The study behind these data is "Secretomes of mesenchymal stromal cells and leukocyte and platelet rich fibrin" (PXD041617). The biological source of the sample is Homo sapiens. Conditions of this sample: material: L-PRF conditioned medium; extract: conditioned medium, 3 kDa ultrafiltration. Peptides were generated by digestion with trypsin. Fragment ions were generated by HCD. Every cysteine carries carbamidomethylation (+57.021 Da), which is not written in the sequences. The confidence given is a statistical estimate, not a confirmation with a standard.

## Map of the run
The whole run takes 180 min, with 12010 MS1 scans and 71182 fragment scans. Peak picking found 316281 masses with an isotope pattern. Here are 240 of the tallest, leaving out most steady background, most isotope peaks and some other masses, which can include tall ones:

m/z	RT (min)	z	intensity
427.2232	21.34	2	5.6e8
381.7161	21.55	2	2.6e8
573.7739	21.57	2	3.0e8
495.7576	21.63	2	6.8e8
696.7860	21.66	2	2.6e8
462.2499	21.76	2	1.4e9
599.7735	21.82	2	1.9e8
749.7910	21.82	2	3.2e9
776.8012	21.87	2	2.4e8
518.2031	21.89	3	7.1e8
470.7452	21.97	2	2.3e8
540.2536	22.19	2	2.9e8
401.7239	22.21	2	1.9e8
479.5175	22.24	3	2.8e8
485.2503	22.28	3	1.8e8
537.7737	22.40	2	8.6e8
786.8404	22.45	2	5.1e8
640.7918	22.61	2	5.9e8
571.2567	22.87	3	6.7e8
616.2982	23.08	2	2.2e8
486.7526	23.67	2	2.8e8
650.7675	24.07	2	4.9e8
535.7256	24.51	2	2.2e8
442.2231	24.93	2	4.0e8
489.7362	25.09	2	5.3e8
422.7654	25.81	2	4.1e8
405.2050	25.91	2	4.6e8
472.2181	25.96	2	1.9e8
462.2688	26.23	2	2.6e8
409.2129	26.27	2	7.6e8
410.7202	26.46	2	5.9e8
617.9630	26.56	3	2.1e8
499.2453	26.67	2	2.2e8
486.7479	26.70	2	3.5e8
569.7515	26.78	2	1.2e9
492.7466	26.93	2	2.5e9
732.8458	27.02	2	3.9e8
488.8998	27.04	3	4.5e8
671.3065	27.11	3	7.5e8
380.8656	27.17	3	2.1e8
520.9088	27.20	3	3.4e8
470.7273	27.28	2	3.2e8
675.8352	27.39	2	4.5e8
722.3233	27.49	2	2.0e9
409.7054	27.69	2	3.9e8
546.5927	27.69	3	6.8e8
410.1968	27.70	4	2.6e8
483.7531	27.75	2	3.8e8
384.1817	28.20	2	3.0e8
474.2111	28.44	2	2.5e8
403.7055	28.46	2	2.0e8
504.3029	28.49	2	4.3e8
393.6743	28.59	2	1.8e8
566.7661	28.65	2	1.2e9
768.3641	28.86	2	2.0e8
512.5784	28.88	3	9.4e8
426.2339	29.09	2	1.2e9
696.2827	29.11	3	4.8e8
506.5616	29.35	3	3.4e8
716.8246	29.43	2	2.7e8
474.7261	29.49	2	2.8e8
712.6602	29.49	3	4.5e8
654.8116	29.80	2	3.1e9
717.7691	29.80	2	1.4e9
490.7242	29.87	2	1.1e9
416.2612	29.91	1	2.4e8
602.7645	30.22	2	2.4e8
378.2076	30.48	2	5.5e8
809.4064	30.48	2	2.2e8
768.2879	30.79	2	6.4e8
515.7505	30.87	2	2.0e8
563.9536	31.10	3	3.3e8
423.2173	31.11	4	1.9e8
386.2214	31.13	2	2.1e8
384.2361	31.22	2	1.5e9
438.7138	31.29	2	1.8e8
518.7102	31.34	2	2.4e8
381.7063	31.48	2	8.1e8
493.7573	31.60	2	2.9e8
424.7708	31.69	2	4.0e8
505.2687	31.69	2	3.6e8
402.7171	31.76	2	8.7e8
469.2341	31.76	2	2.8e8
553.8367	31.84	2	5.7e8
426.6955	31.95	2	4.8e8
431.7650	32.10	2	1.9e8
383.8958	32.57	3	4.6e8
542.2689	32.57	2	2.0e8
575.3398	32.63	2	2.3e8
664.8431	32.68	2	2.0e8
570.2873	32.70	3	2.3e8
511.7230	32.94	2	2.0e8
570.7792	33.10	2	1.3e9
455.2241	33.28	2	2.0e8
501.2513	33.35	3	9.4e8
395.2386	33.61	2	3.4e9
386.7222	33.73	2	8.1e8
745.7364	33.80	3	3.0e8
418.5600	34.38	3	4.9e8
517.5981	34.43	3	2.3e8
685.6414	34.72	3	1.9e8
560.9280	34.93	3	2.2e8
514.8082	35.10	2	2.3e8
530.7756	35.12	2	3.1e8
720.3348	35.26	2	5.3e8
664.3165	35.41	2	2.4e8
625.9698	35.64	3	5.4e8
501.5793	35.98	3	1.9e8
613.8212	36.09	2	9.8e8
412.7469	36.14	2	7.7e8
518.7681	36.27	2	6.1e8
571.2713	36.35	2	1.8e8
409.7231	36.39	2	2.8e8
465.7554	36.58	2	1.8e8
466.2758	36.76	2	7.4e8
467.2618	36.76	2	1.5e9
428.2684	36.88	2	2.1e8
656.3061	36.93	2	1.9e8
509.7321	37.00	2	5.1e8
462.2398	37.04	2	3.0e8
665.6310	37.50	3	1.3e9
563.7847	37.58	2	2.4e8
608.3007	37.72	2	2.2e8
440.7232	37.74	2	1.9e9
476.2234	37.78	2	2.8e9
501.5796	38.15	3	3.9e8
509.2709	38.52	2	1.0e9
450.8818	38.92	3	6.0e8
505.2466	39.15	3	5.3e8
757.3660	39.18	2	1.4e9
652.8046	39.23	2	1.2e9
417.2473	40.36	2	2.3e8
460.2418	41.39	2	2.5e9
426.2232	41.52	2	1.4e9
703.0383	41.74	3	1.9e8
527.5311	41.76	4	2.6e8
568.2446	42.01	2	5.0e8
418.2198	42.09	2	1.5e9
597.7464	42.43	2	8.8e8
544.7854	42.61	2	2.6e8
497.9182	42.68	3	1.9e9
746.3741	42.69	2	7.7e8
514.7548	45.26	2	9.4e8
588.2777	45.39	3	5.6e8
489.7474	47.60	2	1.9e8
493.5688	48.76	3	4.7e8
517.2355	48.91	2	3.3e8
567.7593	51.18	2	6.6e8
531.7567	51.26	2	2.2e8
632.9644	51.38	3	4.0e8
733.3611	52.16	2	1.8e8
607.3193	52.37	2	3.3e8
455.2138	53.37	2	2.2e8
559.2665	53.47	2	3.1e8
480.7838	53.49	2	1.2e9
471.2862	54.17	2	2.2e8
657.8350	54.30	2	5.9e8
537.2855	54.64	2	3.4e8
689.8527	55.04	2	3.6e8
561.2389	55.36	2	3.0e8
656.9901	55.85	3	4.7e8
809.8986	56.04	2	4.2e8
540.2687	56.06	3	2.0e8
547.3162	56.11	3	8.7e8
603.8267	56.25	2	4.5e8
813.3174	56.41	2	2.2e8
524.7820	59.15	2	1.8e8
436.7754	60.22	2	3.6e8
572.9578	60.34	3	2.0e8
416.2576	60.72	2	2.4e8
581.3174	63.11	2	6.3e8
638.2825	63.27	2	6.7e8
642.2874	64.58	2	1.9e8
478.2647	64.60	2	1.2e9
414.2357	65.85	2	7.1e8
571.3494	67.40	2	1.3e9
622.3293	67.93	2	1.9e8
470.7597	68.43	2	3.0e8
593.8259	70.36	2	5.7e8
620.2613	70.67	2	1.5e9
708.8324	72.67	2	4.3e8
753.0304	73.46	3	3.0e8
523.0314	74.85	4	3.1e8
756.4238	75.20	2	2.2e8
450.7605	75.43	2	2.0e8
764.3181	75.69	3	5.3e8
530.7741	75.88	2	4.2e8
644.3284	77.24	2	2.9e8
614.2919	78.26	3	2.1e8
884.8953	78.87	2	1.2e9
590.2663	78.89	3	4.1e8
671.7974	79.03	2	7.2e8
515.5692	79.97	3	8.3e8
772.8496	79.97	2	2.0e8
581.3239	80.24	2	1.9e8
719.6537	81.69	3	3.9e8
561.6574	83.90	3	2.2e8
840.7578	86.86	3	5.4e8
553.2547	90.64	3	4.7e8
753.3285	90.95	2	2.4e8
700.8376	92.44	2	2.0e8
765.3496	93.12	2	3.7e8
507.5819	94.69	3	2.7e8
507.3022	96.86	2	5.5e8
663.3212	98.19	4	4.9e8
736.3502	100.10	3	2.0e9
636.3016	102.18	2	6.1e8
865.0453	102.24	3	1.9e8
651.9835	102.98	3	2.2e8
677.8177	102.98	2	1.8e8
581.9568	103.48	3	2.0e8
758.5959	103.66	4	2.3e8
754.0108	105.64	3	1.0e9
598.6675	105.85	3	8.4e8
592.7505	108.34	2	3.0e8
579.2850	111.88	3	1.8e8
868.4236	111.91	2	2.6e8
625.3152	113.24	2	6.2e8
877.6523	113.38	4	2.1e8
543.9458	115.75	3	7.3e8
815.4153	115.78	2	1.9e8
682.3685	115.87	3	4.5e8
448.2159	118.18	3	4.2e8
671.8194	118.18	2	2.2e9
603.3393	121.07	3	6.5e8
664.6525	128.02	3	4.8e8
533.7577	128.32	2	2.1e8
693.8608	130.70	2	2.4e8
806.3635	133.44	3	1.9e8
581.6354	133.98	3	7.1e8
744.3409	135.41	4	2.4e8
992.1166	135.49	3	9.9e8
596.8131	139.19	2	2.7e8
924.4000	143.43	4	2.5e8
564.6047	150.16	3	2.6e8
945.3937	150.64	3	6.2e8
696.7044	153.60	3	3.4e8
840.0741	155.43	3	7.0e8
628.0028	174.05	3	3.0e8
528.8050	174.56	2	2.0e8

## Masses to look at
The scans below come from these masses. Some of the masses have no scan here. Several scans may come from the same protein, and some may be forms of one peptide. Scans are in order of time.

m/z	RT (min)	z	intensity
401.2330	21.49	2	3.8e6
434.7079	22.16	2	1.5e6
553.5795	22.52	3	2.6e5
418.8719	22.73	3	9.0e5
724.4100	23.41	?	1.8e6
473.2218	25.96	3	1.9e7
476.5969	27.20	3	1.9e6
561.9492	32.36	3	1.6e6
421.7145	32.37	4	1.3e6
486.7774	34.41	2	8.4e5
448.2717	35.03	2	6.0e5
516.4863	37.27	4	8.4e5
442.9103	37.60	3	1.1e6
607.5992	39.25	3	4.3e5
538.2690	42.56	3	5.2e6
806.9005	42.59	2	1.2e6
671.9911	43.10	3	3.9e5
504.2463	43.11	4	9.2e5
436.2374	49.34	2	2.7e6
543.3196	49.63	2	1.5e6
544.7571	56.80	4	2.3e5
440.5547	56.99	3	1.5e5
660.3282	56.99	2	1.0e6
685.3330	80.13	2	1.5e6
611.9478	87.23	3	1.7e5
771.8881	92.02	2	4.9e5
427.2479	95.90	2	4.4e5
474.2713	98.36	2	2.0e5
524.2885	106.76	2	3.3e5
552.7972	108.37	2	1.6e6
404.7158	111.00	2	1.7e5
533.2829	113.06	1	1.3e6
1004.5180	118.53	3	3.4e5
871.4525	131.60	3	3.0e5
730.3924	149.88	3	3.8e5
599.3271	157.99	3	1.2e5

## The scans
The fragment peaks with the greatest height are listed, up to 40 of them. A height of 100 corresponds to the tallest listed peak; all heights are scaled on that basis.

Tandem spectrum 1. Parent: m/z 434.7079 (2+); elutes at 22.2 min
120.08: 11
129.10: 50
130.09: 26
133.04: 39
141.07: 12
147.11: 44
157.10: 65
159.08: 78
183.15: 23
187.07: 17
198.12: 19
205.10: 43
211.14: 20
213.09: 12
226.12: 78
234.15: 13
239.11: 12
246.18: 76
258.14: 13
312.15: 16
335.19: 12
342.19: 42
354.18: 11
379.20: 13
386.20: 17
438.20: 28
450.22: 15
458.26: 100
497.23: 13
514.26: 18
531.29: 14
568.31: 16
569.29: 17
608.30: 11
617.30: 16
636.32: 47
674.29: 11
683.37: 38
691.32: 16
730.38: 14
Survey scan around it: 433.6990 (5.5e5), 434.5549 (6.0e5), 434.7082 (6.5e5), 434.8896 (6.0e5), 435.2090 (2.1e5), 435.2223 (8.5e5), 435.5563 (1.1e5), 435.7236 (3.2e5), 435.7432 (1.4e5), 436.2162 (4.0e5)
Peak identities: y1 147.11 | y2 234.15 | y3 335.19 | y4 450.22 | y6 636.32 | y1-18 129.10 | y1-17 130.09 | a2 205.10
Putative peptide: TMSVDTSK - 0.95
From: Immunoglobulin heavy variable 4-28 (IGHV4-28, A0A0C4DH34)

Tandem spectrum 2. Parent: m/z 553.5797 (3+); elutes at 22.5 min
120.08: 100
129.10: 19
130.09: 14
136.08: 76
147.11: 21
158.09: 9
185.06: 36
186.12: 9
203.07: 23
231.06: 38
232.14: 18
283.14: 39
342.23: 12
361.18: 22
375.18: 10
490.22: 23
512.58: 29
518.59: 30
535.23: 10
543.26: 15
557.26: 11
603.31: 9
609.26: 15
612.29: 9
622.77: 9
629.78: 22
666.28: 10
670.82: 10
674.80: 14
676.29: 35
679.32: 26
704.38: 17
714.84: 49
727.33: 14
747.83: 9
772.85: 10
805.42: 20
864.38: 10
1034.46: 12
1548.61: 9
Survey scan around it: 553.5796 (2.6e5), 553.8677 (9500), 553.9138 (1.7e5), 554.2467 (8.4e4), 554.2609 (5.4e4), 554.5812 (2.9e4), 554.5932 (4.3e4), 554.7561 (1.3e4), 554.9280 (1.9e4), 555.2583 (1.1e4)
Peak identities: y2 232.14 | y3 361.18 | y4 490.22 | y6 676.29 | y11^2+ 629.78 | y12^2+ 679.32 | y13^2+ 714.84 | b2 231.06 | b5 557.26 | y1-17 158.09 | y12-17^2+ 670.82 | a2 203.07
Putative peptide: DDAVRPEAEGEEEGR - 0.99
From: Aspartate--tRNA ligase, cytoplasmic (DARS1, P14868)

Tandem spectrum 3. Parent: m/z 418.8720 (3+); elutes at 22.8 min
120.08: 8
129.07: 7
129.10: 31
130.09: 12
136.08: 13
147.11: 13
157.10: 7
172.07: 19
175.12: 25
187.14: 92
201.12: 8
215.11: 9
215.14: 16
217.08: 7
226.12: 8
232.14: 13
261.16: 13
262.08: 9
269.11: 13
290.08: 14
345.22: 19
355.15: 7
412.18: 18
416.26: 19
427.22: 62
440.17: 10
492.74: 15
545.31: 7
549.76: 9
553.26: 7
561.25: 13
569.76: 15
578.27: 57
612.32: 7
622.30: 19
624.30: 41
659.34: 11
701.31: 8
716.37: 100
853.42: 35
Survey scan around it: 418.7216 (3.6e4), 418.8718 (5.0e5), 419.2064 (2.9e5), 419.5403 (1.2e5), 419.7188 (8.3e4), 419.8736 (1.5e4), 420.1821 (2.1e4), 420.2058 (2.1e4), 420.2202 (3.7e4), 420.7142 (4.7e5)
Peak identities: y1 175.12 | y2 232.14 | y3 345.22 | y4 416.26 | y6 659.34 | y7 716.37 | y8 853.42 | y8^2+ 427.22 | y9^2+ 492.74 | y10^2+ 549.76 | y11^2+ 578.27 | b2 157.10 | y2-17 215.11 | y11-17^2+ 569.76 | a2 129.10 | internal GN 172.07 | internal MH 269.11 | internal GNMH 440.17
Putative peptide: VGNMHGNEALGR - 0.99
From: Carboxypeptidase N catalytic chain (CPN1, P15169)

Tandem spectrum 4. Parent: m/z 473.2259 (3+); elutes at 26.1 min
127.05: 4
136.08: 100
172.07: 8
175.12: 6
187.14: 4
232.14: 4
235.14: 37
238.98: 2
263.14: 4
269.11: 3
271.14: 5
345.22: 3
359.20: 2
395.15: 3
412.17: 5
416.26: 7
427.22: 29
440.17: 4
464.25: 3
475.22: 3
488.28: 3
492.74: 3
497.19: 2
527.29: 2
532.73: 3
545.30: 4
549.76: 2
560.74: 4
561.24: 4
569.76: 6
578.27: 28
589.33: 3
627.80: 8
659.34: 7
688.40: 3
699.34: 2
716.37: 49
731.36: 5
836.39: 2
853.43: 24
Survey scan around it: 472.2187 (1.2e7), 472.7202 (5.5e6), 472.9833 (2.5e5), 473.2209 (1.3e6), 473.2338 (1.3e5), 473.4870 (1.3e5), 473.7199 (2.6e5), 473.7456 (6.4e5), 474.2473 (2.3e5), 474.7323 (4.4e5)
Against scan 3, the neutral mass is about 163.06 Da heavier. Shared peaks include that scan's y4, y6, y7, y8, y8^2+, y9^2+, y10^2+ and y11^2+.
Peak identities: y1 175.12 | y2 232.14 | y3 345.22 | y4 416.26 | y5 545.30 | y6 659.34 | y7 716.37 | y8 853.43 | y8^2+ 427.22 | y9^2+ 492.74 | y10^2+ 549.76 | y11^2+ 578.27 | y12^2+ 627.80 | b2 263.14 | y5-18 527.29 | y7-17 699.34 | y11-17^2+ 569.76 | a2 235.14 | internal GN 172.07 | internal MH 269.11 | internal VGN 271.14 | internal GNMH 440.17 | Y immonium 136.08
Putative peptide: YVGNMHGNEALGR - 0.99
From: Carboxypeptidase N catalytic chain (CPN1, P15169)

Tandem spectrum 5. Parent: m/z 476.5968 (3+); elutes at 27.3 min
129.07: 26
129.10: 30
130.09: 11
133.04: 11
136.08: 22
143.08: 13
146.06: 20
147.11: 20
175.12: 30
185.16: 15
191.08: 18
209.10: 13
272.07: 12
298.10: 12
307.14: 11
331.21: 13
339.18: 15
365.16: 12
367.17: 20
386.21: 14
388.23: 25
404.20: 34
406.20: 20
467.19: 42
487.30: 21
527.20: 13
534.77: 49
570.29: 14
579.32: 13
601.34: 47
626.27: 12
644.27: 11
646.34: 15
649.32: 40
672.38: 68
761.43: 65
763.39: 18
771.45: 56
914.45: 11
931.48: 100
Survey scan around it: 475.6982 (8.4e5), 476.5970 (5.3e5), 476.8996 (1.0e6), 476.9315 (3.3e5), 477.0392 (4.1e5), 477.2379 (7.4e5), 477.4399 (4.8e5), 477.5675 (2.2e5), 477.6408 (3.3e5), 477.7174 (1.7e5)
Peak identities: y1 175.12 | y3 331.21 | y7 761.43 | b2 143.08 | Y immonium 136.08
Putative peptide: AAQGPNKPGYLVGR - 0.80
From: Carboxypeptidase N catalytic chain (CPN1, P15169), if the peptide is right

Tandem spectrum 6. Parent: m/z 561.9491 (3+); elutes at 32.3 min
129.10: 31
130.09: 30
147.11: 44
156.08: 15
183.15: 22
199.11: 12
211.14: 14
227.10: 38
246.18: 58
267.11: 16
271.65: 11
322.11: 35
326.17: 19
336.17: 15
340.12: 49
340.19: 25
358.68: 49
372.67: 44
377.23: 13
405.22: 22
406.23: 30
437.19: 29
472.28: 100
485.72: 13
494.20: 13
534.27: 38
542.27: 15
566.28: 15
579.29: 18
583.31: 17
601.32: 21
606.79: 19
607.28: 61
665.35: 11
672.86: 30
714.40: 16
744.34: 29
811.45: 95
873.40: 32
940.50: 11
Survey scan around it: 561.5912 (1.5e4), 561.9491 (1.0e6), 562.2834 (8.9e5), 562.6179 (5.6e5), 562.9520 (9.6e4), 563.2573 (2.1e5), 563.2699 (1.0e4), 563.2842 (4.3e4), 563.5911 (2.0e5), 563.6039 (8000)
Peak identities: y1 147.11 | y2 246.18 | y4 472.28 | y5 601.32 | y6 714.40 | y7 811.45 | y7^2+ 406.23 | y8 940.50 | y12^2+ 672.86 | b3 340.12 | b5 494.20 | b6 607.28 | b7 744.34 | b7^2+ 372.67 | b8^2+ 437.19 | b9^2+ 485.72 | b10^2+ 542.27 | b11^2+ 606.79 | y1-18 129.10 | y1-17 130.09 | y5-18 583.31 | b3-18 322.11 | a6 579.29 | internal PL-28 183.15 | internal EP-28 199.11 | internal PL 211.14 | internal EP 227.10 | internal HE 267.11 | internal PEV 326.17 | internal EPL 340.19 | internal HPGI 405.22 | internal PGIHE 534.27 | internal PLEPE 566.28 | internal PLEPEV 665.35
Putative peptide: SDHPGIHEPLEPEVK - 0.99
From: Carboxypeptidase N catalytic chain (CPN1, P15169)

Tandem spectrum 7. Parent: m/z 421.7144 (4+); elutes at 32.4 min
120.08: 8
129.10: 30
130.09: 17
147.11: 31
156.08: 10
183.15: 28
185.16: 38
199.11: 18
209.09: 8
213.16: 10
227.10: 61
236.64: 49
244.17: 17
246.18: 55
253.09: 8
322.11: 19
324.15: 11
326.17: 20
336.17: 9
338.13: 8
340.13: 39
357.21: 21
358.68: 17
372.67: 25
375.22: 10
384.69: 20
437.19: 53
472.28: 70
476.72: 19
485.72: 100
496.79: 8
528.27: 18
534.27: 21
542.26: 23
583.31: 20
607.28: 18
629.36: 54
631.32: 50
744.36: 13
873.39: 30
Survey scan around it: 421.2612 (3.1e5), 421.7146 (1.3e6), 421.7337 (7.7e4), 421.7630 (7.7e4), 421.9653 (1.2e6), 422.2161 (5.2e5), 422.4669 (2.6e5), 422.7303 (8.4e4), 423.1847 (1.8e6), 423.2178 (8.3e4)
Same neutral mass as scan 6, at another charge and at about the same time. Shared peaks include that scan's b6, b7^2+, b8^2+, b9^2+, b10^2+, y1, y2 and y4.
Peak identities: y1 147.11 | y2 246.18 | y3 375.22 | y4 472.28 | y4^2+ 236.64 | b3 340.13 | b6 607.28 | b7^2+ 372.67 | b8 873.39 | b8^2+ 437.19 | b9^2+ 485.72 | b9^3+ 324.15 | b10^2+ 542.26 | y1-18 129.10 | y1-17 130.09 | y3-18 357.21 | y5-18 583.31 | b3-18 322.11 | b9-18^2+ 476.72 | internal EP-28 199.11 | internal EP-18 209.09 | internal EP 227.10 | internal DH 253.09 | internal PEV 326.17 | internal PGIHE 534.27 | internal PGIHEP 631.32
Putative peptide: SDHPGIHEPLEPEVK - 0.99
From: Carboxypeptidase N catalytic chain (CPN1, P15169)

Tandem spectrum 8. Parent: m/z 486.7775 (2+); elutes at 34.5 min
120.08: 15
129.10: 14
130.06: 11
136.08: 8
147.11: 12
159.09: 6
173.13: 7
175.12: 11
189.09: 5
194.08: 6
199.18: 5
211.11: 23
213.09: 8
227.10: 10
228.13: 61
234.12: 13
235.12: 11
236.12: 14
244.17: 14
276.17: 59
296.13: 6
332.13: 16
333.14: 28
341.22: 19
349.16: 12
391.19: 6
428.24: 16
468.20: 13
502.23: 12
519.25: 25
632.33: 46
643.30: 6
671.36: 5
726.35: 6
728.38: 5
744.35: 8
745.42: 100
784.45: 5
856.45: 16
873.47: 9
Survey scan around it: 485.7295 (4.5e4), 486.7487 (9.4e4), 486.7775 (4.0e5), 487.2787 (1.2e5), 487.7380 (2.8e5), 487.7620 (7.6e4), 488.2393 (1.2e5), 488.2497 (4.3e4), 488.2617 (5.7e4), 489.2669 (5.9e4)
Peak identities: y1 175.12 | y2 276.17 | y3 391.19 | y4 519.25 | y5 632.33 | y6 745.42 | y7 873.47 | b2 228.13 | b3 341.22 | y4-17 502.23 | y7-17 856.45 | y7-18^2+ 428.24 | b2-17 211.11
Putative peptide: VQLIQDTR - 0.99
From: Carboxypeptidase N catalytic chain (CPN1, P15169)

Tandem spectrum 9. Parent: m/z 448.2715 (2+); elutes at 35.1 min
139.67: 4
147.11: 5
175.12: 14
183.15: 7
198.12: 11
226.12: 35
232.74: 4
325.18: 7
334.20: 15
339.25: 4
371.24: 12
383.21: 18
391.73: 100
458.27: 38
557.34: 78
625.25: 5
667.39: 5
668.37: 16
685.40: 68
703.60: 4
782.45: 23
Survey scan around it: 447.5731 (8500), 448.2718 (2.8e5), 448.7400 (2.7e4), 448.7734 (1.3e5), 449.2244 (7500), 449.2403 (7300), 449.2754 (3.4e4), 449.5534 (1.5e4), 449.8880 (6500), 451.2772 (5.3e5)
Peak identities: y1 175.12 | y3 371.24 | y4 458.27 | y5 557.34 | y6 685.40 | y7 782.45 | y7^2+ 391.73 | y6-18 667.39 | y6-17 668.37 | y6-18^2+ 334.20 | y7-17^2+ 383.21 | a2 183.15 | internal PQ-28 198.12 | internal PQ 226.12 | internal PQV 325.18
Putative peptide: IPQVSPVR - 0.99
From: Carboxypeptidase N catalytic chain (CPN1, P15169)

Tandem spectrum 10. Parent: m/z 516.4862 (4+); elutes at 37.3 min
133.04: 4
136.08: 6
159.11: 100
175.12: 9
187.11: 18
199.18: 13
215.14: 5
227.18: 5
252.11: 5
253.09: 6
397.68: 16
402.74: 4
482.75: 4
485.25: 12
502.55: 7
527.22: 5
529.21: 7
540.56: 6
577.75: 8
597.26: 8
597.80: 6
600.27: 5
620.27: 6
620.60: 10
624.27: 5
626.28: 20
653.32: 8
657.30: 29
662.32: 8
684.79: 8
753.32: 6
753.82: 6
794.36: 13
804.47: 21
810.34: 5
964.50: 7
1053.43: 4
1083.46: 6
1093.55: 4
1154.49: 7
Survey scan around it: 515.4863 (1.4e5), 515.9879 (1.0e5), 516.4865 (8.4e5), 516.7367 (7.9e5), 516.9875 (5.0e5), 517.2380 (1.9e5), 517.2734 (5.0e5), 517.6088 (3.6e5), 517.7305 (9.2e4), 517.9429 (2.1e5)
Peak identities: y1 175.12 | y3 485.25 | y4 600.27 | y5 657.30 | y6 794.36 | y6^2+ 397.68 | y9 1053.43 | y9^2+ 527.22 | y10 1154.49 | y10^2+ 577.75 | y12^2+ 684.79 | y13^2+ 753.32 | y13^3+ 502.55 | y14^2+ 810.34 | y14^3+ 540.56 | y16^3+ 597.26 | y17^3+ 626.28 | b2 187.11 | a2 159.11 | internal NH 252.11 | internal HD 253.09 | Y immonium 136.08 | y13^2+ isotope 753.82
Putative peptide: SVSGINHDVTSGDHGDYFR - 0.99
From: Carboxypeptidase N catalytic chain (CPN1, P15169)

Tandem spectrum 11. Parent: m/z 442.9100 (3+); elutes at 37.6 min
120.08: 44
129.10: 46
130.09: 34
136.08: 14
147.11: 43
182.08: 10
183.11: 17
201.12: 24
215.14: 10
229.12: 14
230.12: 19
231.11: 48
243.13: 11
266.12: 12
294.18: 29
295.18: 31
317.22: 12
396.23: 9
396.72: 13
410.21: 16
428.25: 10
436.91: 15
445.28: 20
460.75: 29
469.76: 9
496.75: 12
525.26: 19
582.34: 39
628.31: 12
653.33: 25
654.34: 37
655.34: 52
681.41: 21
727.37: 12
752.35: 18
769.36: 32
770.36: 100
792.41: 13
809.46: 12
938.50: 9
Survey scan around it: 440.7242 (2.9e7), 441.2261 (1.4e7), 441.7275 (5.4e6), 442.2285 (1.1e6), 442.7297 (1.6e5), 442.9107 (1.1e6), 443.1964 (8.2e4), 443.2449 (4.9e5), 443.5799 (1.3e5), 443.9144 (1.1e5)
Peak identities: y1 147.11 | y3 317.22 | y4 445.28 | y5 582.34 | y6 681.41 | y7 809.46 | y8 938.50 | y8^2+ 469.76 | y1-18 129.10 | y1-17 130.09 | y4-17 428.25 | y7-17^2+ 396.72 | y8-18^2+ 460.75 | b5-18 628.31 | b6-18 727.37 | b8-18^2+ 496.75 | b9-18^2+ 525.26 | precursor-18^3+ 436.91 | F immonium 120.08
Putative peptide: QFLEQVHQGIK - 0.99
From: Carboxypeptidase N catalytic chain (CPN1, P15169)

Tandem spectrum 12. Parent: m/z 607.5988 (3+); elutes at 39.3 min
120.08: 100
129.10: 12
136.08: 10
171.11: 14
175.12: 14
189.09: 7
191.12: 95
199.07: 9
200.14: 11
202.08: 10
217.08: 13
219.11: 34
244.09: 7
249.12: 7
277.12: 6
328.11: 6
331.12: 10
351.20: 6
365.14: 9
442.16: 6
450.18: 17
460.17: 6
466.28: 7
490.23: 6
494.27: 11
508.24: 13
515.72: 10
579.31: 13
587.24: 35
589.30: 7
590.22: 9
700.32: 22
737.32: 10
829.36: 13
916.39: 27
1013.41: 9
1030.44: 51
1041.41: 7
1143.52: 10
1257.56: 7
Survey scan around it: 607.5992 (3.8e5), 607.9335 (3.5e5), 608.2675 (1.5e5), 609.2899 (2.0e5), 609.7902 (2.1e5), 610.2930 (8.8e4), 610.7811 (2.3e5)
Peak identities: y1 175.12 | y3 450.18 | y4 587.24 | y5 700.32 | y6 829.36 | y7 916.39 | y8 1030.44 | y8^2+ 515.72 | y9 1143.52 | y10 1257.56 | y12^2+ 737.32 | b2 219.11 | y8-17 1013.41 | a2 191.12 | internal ES-28 189.09 | internal ES-18 199.07 | internal NS 202.08 | internal ES 217.08 | internal EN 244.09 | internal FE-28 249.12 | internal FE 277.12 | internal SEN 331.12 | internal ESEN 460.17 | F immonium 120.08
Putative peptide: AFESENINSEIHCDR - 0.99
From: Multimerin-1 (MMRN1, Q13201)

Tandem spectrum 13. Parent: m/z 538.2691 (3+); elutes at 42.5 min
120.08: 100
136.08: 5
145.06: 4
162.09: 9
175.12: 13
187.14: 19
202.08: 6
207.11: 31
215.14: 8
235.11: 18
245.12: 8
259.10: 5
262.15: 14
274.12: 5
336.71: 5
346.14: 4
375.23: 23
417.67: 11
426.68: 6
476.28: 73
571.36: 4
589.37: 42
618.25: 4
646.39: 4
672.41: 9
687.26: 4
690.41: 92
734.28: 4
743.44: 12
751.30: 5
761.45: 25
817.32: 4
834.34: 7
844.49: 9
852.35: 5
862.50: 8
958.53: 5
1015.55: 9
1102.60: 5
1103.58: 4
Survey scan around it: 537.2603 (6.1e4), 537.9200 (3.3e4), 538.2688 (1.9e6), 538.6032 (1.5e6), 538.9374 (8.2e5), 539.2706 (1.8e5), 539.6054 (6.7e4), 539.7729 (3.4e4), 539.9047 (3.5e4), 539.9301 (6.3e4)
Peak identities: y1 175.12 | y2 262.15 | y3 375.23 | y4 476.28 | y5 589.37 | y6 690.41 | y7 761.45 | y8 862.50 | b2 235.11 | b8 751.30 | b9 852.35 | y2-17 245.12 | y5-18 571.36 | y6-18 672.41 | y6-18^2+ 336.71 | y7-18 743.44 | y8-18 844.49 | y9-18 958.53 | y10-18 1015.55 | y11-17 1103.58 | b3-18 274.12 | b8-17 734.28 | b9-18 834.34 | a2 207.11 | internal SG 145.06 | internal TL-28 187.14 | internal SN 202.08 | internal TL 215.14 | internal GSN 259.10 | internal SGSN 346.14 | F immonium 120.08
Putative peptide: FSGSNSGNTATLTISR - 0.99
From: Immunoglobulin lambda variable 3-21 (IGLV3-21, P80748) (or a close relative)

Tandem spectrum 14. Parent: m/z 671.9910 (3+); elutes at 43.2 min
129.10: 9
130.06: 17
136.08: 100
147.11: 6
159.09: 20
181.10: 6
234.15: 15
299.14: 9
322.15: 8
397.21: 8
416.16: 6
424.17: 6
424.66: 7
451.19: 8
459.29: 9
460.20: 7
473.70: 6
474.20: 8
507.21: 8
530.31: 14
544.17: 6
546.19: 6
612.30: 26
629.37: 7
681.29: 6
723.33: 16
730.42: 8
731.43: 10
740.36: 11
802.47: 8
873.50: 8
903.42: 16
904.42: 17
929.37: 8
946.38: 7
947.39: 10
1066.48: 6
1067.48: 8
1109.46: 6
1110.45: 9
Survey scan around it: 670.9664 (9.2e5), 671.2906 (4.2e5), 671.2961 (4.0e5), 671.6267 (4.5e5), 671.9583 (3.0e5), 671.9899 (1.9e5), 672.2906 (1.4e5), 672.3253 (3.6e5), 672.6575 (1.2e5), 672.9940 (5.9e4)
Peak identities: y1 147.11 | y4 459.29 | y7 802.47 | y8 873.50 | b5 681.29 | b9^2+ 507.21 | y1-18 129.10 | a2 322.15 | Y immonium 136.08 | W immonium 159.09
Putative peptide: WYHGHMSGGQAETLLQAK - 0.90
From: Tyrosine-protein phosphatase non-receptor type 6 (PTPN6, P29350)

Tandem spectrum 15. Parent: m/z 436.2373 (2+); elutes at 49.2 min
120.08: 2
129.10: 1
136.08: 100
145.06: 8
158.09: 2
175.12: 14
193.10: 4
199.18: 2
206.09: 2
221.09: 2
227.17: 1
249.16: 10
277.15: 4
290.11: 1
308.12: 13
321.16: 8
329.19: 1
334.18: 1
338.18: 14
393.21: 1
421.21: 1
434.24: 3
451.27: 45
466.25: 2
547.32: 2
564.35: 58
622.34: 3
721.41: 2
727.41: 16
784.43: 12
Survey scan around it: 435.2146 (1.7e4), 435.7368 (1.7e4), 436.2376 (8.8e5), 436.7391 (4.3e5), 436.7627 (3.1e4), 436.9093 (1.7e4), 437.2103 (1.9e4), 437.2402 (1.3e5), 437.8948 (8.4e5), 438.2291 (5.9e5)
Peak identities: y1 175.12 | y2 338.18 | y3 451.27 | y4 564.35 | y5 727.41 | y6 784.43 | b2 145.06 | b3 308.12 | b4 421.21 | y1-17 158.09 | y2-17 321.16 | y3-17 434.24 | y4-17 547.32 | b3-18 290.11 | a4 393.21 | internal GY-28 193.10 | internal LL-28 199.18 | internal GY 221.09 | internal LL 227.17 | internal YL-28 249.16 | internal YL 277.15 | internal GYL 334.18 | Y immonium 136.08
Putative peptide: SGYLLYR - 0.99
From: Multimerin-1 (MMRN1, Q13201)

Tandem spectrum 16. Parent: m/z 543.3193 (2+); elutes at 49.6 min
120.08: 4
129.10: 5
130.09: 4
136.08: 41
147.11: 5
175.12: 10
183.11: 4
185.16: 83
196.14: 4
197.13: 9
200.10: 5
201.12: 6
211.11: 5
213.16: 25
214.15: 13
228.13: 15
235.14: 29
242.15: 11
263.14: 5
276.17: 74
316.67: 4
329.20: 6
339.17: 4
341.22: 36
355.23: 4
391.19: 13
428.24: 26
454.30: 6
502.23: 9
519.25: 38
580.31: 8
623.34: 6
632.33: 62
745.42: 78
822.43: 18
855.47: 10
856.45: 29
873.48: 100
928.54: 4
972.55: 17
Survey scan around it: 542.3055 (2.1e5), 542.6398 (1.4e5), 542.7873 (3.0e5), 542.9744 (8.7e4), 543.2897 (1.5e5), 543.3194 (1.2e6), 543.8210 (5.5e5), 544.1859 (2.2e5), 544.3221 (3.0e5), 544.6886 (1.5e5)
Relative to scan 8, the neutral mass is about 113.08 Da heavier. Shared peaks include scan 8's y1, y2, y3, y4, y5, y6 and y7. Shifted by that mass: scan 8's b2 to 341.22 (b3 here), b3 to 454.30 (b4 here).
Peak identities: y1 175.12 | y2 276.17 | y3 391.19 | y4 519.25 | y5 632.33 | y5^2+ 316.67 | y6 745.42 | y7 873.48 | y8 972.55 | b2 213.16 | b3 341.22 | b4 454.30 | y4-17 502.23 | y7-18 855.47 | y7-17 856.45 | y7-18^2+ 428.24 | a2 185.16 | internal QL-28 214.15 | internal VQ 228.13 | internal QL 242.15 | internal QLI 355.23
Putative peptide: IVQLIQDTR - 0.99
From: Carboxypeptidase N catalytic chain (CPN1, P15169)

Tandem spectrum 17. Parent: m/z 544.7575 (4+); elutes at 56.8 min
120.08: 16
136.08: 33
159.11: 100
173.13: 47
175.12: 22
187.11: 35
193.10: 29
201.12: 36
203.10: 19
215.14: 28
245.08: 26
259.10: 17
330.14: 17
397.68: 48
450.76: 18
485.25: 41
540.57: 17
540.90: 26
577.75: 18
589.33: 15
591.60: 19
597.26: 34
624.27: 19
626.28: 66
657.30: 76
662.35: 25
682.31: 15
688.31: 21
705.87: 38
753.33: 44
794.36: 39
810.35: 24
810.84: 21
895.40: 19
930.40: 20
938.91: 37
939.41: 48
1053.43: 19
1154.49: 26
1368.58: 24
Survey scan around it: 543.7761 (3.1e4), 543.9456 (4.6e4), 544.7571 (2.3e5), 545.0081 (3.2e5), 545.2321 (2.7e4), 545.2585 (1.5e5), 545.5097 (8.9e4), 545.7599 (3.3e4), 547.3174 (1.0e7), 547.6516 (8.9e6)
Against scan 10, the neutral mass is about 113.09 Da heavier. Shared peaks include scan 10's y9, y10, y10^2+, y13^2+, y14^2+, y14^3+, y16^3+ and y17^3+.
Peak identities: y1 175.12 | y3 485.25 | y5 657.30 | y6 794.36 | y6^2+ 397.68 | y9 1053.43 | y10 1154.49 | y10^2+ 577.75 | y12 1368.58 | y13^2+ 753.33 | y14^2+ 810.35 | y14^3+ 540.57 | y16^2+ 895.40 | y16^3+ 597.26 | y17^2+ 938.91 | y17^3+ 626.28 | y19^3+ 688.31 | b2 201.12 | y17-17^2+ 930.40 | a2 173.13 | internal SV-28 159.11 | internal SV 187.11 | F immonium 120.08 | Y immonium 136.08 | y14^3+ isotope 540.90 | y17^2+ isotope 939.41
Putative peptide: ISVSGINHDVTSGDHGDYFR - 0.99
From: Carboxypeptidase N catalytic chain (CPN1, P15169)

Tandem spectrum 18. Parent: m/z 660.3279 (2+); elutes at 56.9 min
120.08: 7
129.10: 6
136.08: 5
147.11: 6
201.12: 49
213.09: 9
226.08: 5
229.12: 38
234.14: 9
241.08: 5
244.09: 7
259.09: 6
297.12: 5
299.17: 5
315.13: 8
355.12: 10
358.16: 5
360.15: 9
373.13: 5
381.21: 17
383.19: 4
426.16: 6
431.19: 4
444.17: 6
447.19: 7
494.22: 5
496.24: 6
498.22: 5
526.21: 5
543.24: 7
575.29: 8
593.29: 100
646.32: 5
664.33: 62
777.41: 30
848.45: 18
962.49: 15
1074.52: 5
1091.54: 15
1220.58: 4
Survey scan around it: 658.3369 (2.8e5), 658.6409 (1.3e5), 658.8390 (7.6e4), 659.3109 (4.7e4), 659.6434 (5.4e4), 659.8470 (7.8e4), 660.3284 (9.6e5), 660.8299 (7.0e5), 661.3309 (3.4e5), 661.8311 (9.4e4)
Peak identities: y1 147.11 | y2 234.14 | y3 381.21 | y4 496.24 | y5 593.29 | y6 664.33 | y7 777.41 | y8 848.45 | y9 962.49 | y10 1091.54 | y11 1220.58 | b2 229.12 | b3 358.16 | b5 543.24 | y1-18 129.10 | y5-18 575.29 | y6-18 646.32 | y10-17 1074.52 | b5-17 526.21 | a2 201.12 | internal PD 213.09 | internal EN-18 226.08 | internal EE-18 241.08 | internal EN 244.09 | internal EE 259.09 | internal ENA-18 297.12 | internal NAL 299.17 | internal ENA 315.13 | internal EEN-18 355.12 | internal PDF 360.15 | internal EEN 373.13 | internal APDF 431.19 | internal EENA 444.17 | internal PDFS 447.19 | F immonium 120.08
Putative peptide: VEENALAPDFSK - 0.99
From: Multimerin-1 (MMRN1, Q13201)

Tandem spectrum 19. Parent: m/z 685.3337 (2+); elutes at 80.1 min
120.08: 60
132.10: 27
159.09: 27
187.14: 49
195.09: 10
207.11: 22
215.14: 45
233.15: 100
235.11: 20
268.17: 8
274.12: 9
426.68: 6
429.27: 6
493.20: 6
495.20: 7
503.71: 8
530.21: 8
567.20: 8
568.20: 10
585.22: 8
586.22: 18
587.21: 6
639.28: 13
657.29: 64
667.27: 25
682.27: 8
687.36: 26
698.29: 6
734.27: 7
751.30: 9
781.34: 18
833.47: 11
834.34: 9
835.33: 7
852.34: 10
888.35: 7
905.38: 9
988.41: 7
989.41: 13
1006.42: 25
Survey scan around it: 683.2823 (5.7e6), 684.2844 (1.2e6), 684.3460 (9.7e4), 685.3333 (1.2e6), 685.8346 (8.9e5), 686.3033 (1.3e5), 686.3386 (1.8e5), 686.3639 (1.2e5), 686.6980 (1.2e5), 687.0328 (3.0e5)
Relative to scan 13, this peptide measures about 243.13 Da lighter. The peaks in common include scan 13's b2, b8 and b9. Moved by the same mass: that scan's y3 to 132.10 (y1 here), y4 to 233.15 (y2 here).
Peak identities: y1 132.10 | y2 233.15 | b2 235.11 | b5 493.20 | b8 751.30 | b9 852.34 | y2-18 215.14 | y4-18 429.27 | b3-18 274.12 | b8-17 734.27 | b9-18 834.34 | b9-17 835.33 | b10-18 905.38 | b11-18 1006.42 | a2 207.11 | F immonium 120.08
Putative peptide: FSGSNSGNTATLTI - 0.90
From: Immunoglobulin lambda variable 3-21 (IGLV3-21, P80748) (or a close relative)

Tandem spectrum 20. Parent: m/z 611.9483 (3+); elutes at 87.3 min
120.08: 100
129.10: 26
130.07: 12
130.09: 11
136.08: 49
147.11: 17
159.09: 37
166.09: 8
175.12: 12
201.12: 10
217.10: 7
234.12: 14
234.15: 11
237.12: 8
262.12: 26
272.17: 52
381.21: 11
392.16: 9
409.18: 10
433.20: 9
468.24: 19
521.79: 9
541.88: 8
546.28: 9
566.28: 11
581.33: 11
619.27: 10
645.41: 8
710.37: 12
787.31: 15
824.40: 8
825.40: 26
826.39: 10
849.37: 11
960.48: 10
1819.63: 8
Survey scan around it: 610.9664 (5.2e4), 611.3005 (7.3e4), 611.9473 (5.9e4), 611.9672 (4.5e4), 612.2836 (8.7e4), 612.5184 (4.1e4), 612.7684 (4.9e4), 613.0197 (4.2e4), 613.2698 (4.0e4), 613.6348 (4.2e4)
Peak identities: y1 147.11 | y2 234.15 | y3 381.21 | y4 468.24 | y5 581.33 | y6 710.37 | y7 825.40 | b2 262.12 | b3 409.18 | y1-18 129.10 | y1-17 130.09 | b3-17 392.16 | a2 234.12 | internal LS 201.12 | F immonium 120.08
Putative peptide: FNFQQTNEDELSFSK - 0.99
From: Rho guanine nucleotide exchange factor 7 (ARHGEF7, Q14155)

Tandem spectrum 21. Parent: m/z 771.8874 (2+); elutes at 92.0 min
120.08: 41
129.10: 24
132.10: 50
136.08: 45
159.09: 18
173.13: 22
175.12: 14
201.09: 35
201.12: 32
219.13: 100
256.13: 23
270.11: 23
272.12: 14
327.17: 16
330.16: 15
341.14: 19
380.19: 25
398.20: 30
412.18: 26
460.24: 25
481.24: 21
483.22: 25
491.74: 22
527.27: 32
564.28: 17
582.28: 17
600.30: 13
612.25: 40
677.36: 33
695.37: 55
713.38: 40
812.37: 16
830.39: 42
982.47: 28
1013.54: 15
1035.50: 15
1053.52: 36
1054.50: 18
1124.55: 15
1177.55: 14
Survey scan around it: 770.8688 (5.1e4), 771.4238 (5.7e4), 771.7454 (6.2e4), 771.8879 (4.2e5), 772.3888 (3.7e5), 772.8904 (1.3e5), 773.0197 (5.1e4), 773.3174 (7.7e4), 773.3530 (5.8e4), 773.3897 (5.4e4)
Peak identities: y1 132.10 | y2 219.13 | y9 830.39 | b3 256.13 | b4 327.17 | b5 398.20 | b7 600.30 | b8 713.38 | b12 1053.52 | b13 1124.55 | y2-18 201.12 | y3-18 330.16 | y9-18 812.37 | b5-18 380.19 | b6-18 481.24 | b8-18 695.37 | b12-18 1035.50 | internal AE 201.09 | internal PDG 270.11 | internal AAE 272.12 | internal PDGA 341.14 | internal PDGAA 412.18 | internal PDGAAA 483.22
Putative peptide: TGPAATTLPDGAAAESL - 0.99
From: Protein disulfide-isomerase (P4HB, P07237)

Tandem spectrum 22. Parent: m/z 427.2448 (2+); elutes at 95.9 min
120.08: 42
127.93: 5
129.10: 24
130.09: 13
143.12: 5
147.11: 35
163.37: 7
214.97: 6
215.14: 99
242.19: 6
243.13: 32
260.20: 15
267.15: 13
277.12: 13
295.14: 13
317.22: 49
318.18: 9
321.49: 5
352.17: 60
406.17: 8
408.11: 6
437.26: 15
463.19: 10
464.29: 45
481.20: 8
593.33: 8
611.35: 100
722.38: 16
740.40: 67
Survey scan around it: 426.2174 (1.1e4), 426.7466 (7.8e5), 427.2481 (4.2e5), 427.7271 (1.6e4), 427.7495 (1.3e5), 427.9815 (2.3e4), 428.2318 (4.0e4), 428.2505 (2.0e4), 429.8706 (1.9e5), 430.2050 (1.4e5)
Peak identities: y1 147.11 | y2 260.20 | y3 317.22 | y4 464.29 | y5 611.35 | y6 740.40 | b2 243.13 | y1-18 129.10 | y1-17 130.09 | y2-18 242.19 | y6-18 722.38 | a2 215.14 | internal FF-28 267.15 | internal EF 277.12 | internal FF 295.14 | internal FGL 318.18 | internal FFG 352.17 | internal EFFG 481.20 | F immonium 120.08
Putative peptide: LEFFGLK - 0.99
From: Protein disulfide-isomerase (P4HB, P07237) (or a close relative)

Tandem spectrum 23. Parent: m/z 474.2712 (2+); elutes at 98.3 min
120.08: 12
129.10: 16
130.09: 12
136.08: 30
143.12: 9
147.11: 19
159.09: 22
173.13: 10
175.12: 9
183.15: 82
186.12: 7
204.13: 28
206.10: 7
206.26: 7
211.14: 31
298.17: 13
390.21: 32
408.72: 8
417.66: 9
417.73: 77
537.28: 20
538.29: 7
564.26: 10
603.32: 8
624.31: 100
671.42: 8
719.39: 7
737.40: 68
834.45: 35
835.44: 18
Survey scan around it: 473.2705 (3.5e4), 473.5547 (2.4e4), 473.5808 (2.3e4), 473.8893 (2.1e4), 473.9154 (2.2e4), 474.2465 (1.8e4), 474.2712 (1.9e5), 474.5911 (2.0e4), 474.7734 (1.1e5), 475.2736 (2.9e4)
Peak identities: y1 147.11 | y2 204.13 | y3 390.21 | y4 537.28 | y5 624.31 | y6 737.40 | y7 834.45 | y7^2+ 417.73 | b2 211.14 | y1-18 129.10 | y1-17 130.09 | y2-18 186.12 | y6-18 719.39 | y7-18^2+ 408.72 | a2 183.15 | internal PLS 298.17 | F immonium 120.08 | W immonium 159.09
Putative peptide: LPLSFWGK - 0.99
From: CD109 antigen (CD109, Q6YHK3)

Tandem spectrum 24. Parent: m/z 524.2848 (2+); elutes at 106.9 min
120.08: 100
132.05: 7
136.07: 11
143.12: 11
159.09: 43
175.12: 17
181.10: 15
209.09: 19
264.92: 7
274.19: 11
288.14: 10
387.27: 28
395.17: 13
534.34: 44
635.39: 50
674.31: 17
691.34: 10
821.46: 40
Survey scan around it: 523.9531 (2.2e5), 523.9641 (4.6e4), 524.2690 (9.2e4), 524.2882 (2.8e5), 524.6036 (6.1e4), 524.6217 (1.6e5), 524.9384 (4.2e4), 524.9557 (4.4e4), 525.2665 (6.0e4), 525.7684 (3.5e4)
Peak identities: y1 175.12 | y2 274.19 | y3 387.27 | y4 534.34 | y5 635.39 | y6 821.46 | b2-18 209.09 | b3-18 395.17 | F immonium 120.08 | W immonium 159.09
Putative peptide: EPWTFLVR - 0.99
From: Tyrosine-protein phosphatase non-receptor type 6 (PTPN6, P29350)

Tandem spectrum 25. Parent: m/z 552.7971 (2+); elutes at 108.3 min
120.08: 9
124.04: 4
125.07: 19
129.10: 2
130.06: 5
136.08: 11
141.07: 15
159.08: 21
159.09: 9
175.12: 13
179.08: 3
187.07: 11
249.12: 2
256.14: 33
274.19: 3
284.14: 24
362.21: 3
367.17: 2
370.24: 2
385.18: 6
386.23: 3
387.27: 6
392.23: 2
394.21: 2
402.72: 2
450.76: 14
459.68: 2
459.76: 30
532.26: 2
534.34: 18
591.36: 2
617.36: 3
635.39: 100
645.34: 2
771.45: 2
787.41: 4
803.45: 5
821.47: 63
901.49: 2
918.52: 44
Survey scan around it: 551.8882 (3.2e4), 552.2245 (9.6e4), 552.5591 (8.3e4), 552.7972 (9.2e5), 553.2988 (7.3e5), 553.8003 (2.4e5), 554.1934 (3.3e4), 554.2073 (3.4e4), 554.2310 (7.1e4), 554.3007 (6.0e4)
Relative to scan 24, the neutral mass is about 57.02 Da heavier. Recurring here: that scan's y1, y2, y3, y4, y5 and y6.
Peak identities: y1 175.12 | y2 274.19 | y3 387.27 | y4 534.34 | y5 635.39 | y6 821.47 | y7 918.52 | y7^2+ 459.76 | b2 187.07 | y3-17 370.24 | y6-18 803.45 | y6-17^2+ 402.72 | y7-17 901.49 | y7-18^2+ 450.76 | a2 159.08 | internal TF 249.12 | internal PW-28 256.14 | internal PW 284.14 | internal TFL 362.21 | internal PWT-18 367.17 | internal PWT 385.18 | internal PWTF 532.26 | F immonium 120.08 | W immonium 159.09
Putative peptide: GEPWTFLVR - 0.99
From: Tyrosine-protein phosphatase non-receptor type 6 (PTPN6, P29350)

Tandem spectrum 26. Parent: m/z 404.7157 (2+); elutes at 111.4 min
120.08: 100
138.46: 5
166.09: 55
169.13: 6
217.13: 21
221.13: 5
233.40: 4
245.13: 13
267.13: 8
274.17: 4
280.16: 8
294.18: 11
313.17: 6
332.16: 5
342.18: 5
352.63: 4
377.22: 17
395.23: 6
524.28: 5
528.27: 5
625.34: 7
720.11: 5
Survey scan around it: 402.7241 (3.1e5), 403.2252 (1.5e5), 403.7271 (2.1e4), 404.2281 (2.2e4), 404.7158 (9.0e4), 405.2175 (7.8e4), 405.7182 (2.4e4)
Peak identities: y1 166.09 | y2 267.13 | b2 245.13 | b3 342.18 | b5-18 524.28 | b6-18 625.34 | a2 217.13 | internal PPV 294.18 | internal PPVT 395.23 | F immonium 120.08
Putative peptide: FPPVTTF - 0.90
From: Multimerin-1 (MMRN1, Q13201)

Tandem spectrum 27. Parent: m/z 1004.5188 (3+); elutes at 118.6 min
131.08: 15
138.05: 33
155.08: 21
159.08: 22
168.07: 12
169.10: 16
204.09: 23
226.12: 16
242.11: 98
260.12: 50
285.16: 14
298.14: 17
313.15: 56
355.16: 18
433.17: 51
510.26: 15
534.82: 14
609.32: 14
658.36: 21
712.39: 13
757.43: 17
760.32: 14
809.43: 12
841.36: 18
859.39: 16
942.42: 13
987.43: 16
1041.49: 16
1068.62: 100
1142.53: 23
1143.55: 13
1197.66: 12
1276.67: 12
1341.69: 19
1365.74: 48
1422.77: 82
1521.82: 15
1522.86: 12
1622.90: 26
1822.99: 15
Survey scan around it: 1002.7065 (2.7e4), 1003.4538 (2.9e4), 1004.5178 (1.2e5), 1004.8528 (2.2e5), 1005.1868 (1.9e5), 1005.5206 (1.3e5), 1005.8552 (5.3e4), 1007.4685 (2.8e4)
Peak identities: y5 658.36 | y6 757.43 | y9 1068.62 | y9^2+ 534.82 | y10 1197.66 | y12 1365.74 | y13 1422.77 | y14 1521.82 | y15 1622.90 | y17 1822.99 | b2 159.08 | b3 260.12 | b3-18 242.11 | b4-18 313.15 | a2 131.08 | internal PG 155.08 | internal AP 169.10 | internal APG 226.12 | internal PAE 298.14 | internal GPAE 355.16 | internal PGYD 433.17 | internal PAEPTL 609.32
Putative peptide: SATAPGYDPETVTVTVGPAEPTLVNFHLK - 0.90
From: Carboxypeptidase N catalytic chain (CPN1, P15169)

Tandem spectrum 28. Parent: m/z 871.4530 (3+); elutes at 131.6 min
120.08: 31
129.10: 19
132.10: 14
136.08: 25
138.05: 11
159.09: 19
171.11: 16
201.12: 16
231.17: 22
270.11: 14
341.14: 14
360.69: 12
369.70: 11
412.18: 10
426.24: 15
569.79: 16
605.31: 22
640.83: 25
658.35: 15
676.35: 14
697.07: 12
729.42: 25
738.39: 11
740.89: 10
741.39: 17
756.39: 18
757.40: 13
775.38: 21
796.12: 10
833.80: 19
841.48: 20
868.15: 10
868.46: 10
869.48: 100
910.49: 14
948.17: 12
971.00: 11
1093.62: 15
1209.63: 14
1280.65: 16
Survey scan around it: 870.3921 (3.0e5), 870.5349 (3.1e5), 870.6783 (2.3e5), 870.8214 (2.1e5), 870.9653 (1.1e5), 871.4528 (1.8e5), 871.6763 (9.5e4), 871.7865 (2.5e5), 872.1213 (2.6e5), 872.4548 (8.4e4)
Peak identities: y1 132.10 | y2 231.17 | b8 756.39 | b9 869.48 | b12^2+ 569.79 | b13 1209.63 | b13^2+ 605.31 | b14 1280.65 | b14^2+ 640.83 | b15^2+ 676.35 | b16^2+ 740.89 | b8-18 738.39 | b8-18^2+ 369.70 | b9-18^2+ 426.24 | b17-18^2+ 775.38 | internal VA 171.11 | internal SL 201.12 | internal PDG 270.11 | internal PDGA 341.14 | internal PDGAA 412.18 | b16^2+ isotope 741.39
Putative peptide: RTGPAATTLPDGAAAESLVESSEVAVI - 0.90
From: Protein disulfide-isomerase (P4HB, P07237)

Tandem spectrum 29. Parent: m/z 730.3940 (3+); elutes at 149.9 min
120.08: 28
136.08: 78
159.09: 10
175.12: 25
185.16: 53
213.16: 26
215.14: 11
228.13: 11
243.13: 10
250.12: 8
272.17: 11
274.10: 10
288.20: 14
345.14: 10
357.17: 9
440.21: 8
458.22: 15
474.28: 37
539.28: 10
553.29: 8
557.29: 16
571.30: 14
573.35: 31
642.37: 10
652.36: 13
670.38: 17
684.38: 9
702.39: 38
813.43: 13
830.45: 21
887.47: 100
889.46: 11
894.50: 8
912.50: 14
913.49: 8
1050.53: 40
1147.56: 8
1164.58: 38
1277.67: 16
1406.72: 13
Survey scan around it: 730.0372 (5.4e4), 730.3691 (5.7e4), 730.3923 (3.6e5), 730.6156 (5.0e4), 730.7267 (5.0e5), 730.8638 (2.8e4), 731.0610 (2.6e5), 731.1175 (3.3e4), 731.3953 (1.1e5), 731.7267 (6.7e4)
Peak identities: y1 175.12 | y2 288.20 | y3 474.28 | y4 573.35 | y5 702.39 | y6 830.45 | y7 887.47 | y8 1050.53 | y9 1164.58 | y10 1277.67 | y11 1406.72 | b2 213.16 | b6 557.29 | b7 670.38 | b9 912.50 | y5-18 684.38 | y6-17 813.43 | y9-17 1147.56 | b6-18 539.28 | b7-18 652.36 | b9-18 894.50 | a2 185.16 | internal LT 215.14 | internal LN 228.13 | internal LE 243.13 | internal TGD 274.10 | internal TGDA 345.14 | internal ELN 357.17 | Y immonium 136.08 | W immonium 159.09
Putative peptide: VLTGDALLELNYGQEVWLR - 0.99
From: Multimerin-1 (MMRN1, Q13201)

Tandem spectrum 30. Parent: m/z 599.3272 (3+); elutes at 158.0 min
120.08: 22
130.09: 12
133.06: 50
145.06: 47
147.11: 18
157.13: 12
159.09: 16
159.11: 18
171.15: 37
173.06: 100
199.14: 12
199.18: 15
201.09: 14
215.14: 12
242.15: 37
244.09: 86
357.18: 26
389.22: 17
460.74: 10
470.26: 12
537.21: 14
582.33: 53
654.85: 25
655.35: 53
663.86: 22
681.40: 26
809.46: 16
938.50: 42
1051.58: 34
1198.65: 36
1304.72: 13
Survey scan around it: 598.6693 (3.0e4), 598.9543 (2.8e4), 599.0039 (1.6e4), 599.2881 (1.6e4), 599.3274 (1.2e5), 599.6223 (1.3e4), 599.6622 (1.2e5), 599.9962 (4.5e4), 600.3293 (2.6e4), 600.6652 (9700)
Against scan 11, the neutral mass is about 469.25 Da heavier. Recurring here: that scan's y1, y5, y6, y7 and y8.
Peak identities: y1 147.11 | y3^2+ 159.11 | y5 582.33 | y6 681.40 | y7 809.46 | y8 938.50 | y9 1051.58 | y10 1198.65 | y11^2+ 663.86 | b1 173.06 | b2 244.09 | b3 357.18 | b4 470.26 | y1-17 130.09 | y8-18^2+ 460.74 | y11-18^2+ 654.85 | y11-17^2+ 655.35 | a1 145.06 | internal IQ 242.15 | internal IQF 389.22 | F immonium 120.08
Putative peptide: [+43.0058]-EALIQFLEQVHQGIK - 0.90
From: Carboxypeptidase N catalytic chain (CPN1, P15169)

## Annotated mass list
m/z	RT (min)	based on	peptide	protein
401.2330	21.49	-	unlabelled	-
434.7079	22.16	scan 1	TMSVDTSK	IGHV4-28
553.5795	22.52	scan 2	DDAVRPEAEGEEEGR	DARS1
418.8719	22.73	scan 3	VGNMHGNEALGR	CPN1
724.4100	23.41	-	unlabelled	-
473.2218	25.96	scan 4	YVGNMHGNEALGR	CPN1
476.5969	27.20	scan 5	AAQGPNKPGYLVGR (uncertain)	CPN1, if the peptide is right
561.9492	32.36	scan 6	SDHPGIHEPLEPEVK	CPN1
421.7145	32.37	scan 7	SDHPGIHEPLEPEVK	CPN1
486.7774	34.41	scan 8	VQLIQDTR	CPN1
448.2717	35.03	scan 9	IPQVSPVR	CPN1
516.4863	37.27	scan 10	SVSGINHDVTSGDHGDYFR	CPN1
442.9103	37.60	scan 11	QFLEQVHQGIK	CPN1
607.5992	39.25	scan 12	AFESENINSEIHCDR	MMRN1
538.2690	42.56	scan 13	FSGSNSGNTATLTISR	IGLV3-21 (or a close relative)
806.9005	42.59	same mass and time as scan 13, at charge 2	FSGSNSGNTATLTISR	IGLV3-21 (or a close relative)
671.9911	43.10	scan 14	WYHGHMSGGQAETLLQAK	PTPN6
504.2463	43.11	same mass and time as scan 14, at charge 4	WYHGHMSGGQAETLLQAK	PTPN6
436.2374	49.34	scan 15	SGYLLYR	MMRN1
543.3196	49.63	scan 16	IVQLIQDTR	CPN1
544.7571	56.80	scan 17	ISVSGINHDVTSGDHGDYFR	CPN1
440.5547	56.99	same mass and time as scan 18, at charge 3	VEENALAPDFSK	MMRN1
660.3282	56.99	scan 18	VEENALAPDFSK	MMRN1
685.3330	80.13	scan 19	FSGSNSGNTATLTI	IGLV3-21 (or a close relative)
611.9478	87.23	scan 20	FNFQQTNEDELSFSK	ARHGEF7
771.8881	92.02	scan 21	TGPAATTLPDGAAAESL	P4HB
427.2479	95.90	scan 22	LEFFGLK	P4HB (or a close relative)
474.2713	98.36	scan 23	LPLSFWGK	CD109
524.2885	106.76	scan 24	EPWTFLVR	PTPN6
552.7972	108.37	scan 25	GEPWTFLVR	PTPN6
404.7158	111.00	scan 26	FPPVTTF	MMRN1
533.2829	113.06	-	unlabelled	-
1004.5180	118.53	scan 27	SATAPGYDPETVTVTVGPAEPTLVNFHLK	CPN1
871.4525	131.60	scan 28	RTGPAATTLPDGAAAESLVESSEVAVI	P4HB
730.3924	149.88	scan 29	VLTGDALLELNYGQEVWLR	MMRN1
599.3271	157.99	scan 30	[+43.0058]-EALIQFLEQVHQGIK	CPN1

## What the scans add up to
- Scans 3, 4, 6, 7, 8, 9, 10, 11, 16, 17, 27 and 30: 11 peptides of Carboxypeptidase N catalytic chain (CPN1, P15169). These scans cover residues 66-93, 114-122, 329-343, 359-378, 388-416 and 419-426 of its 458 residues. Scan 5 may belong here too.
- Scans 12, 15, 18, 26 and 29: 5 peptides of Multimerin-1 (MMRN1, Q13201). These scans cover residues 1081-1092, 1171-1204 and 1214-1227 of its 1228 residues.
- Scans 13 and 19: 2 peptides of Immunoglobulin lambda variable 3-21 (IGLV3-21, P80748). These scans cover residues 80-95 of its 117 residues. Each could also come from a close relative.
- Scans 14, 24 and 25: 3 peptides of Tyrosine-protein phosphatase non-receptor type 6 (PTPN6, P29350). These scans cover residues 110-136 of its 595 residues.
- Scans 21, 22 and 28: 3 peptides of Protein disulfide-isomerase (P4HB, P07237). These scans cover residues 132-158 and 302-308 of its 508 residues. 1 of the peptides could also come from a close relative.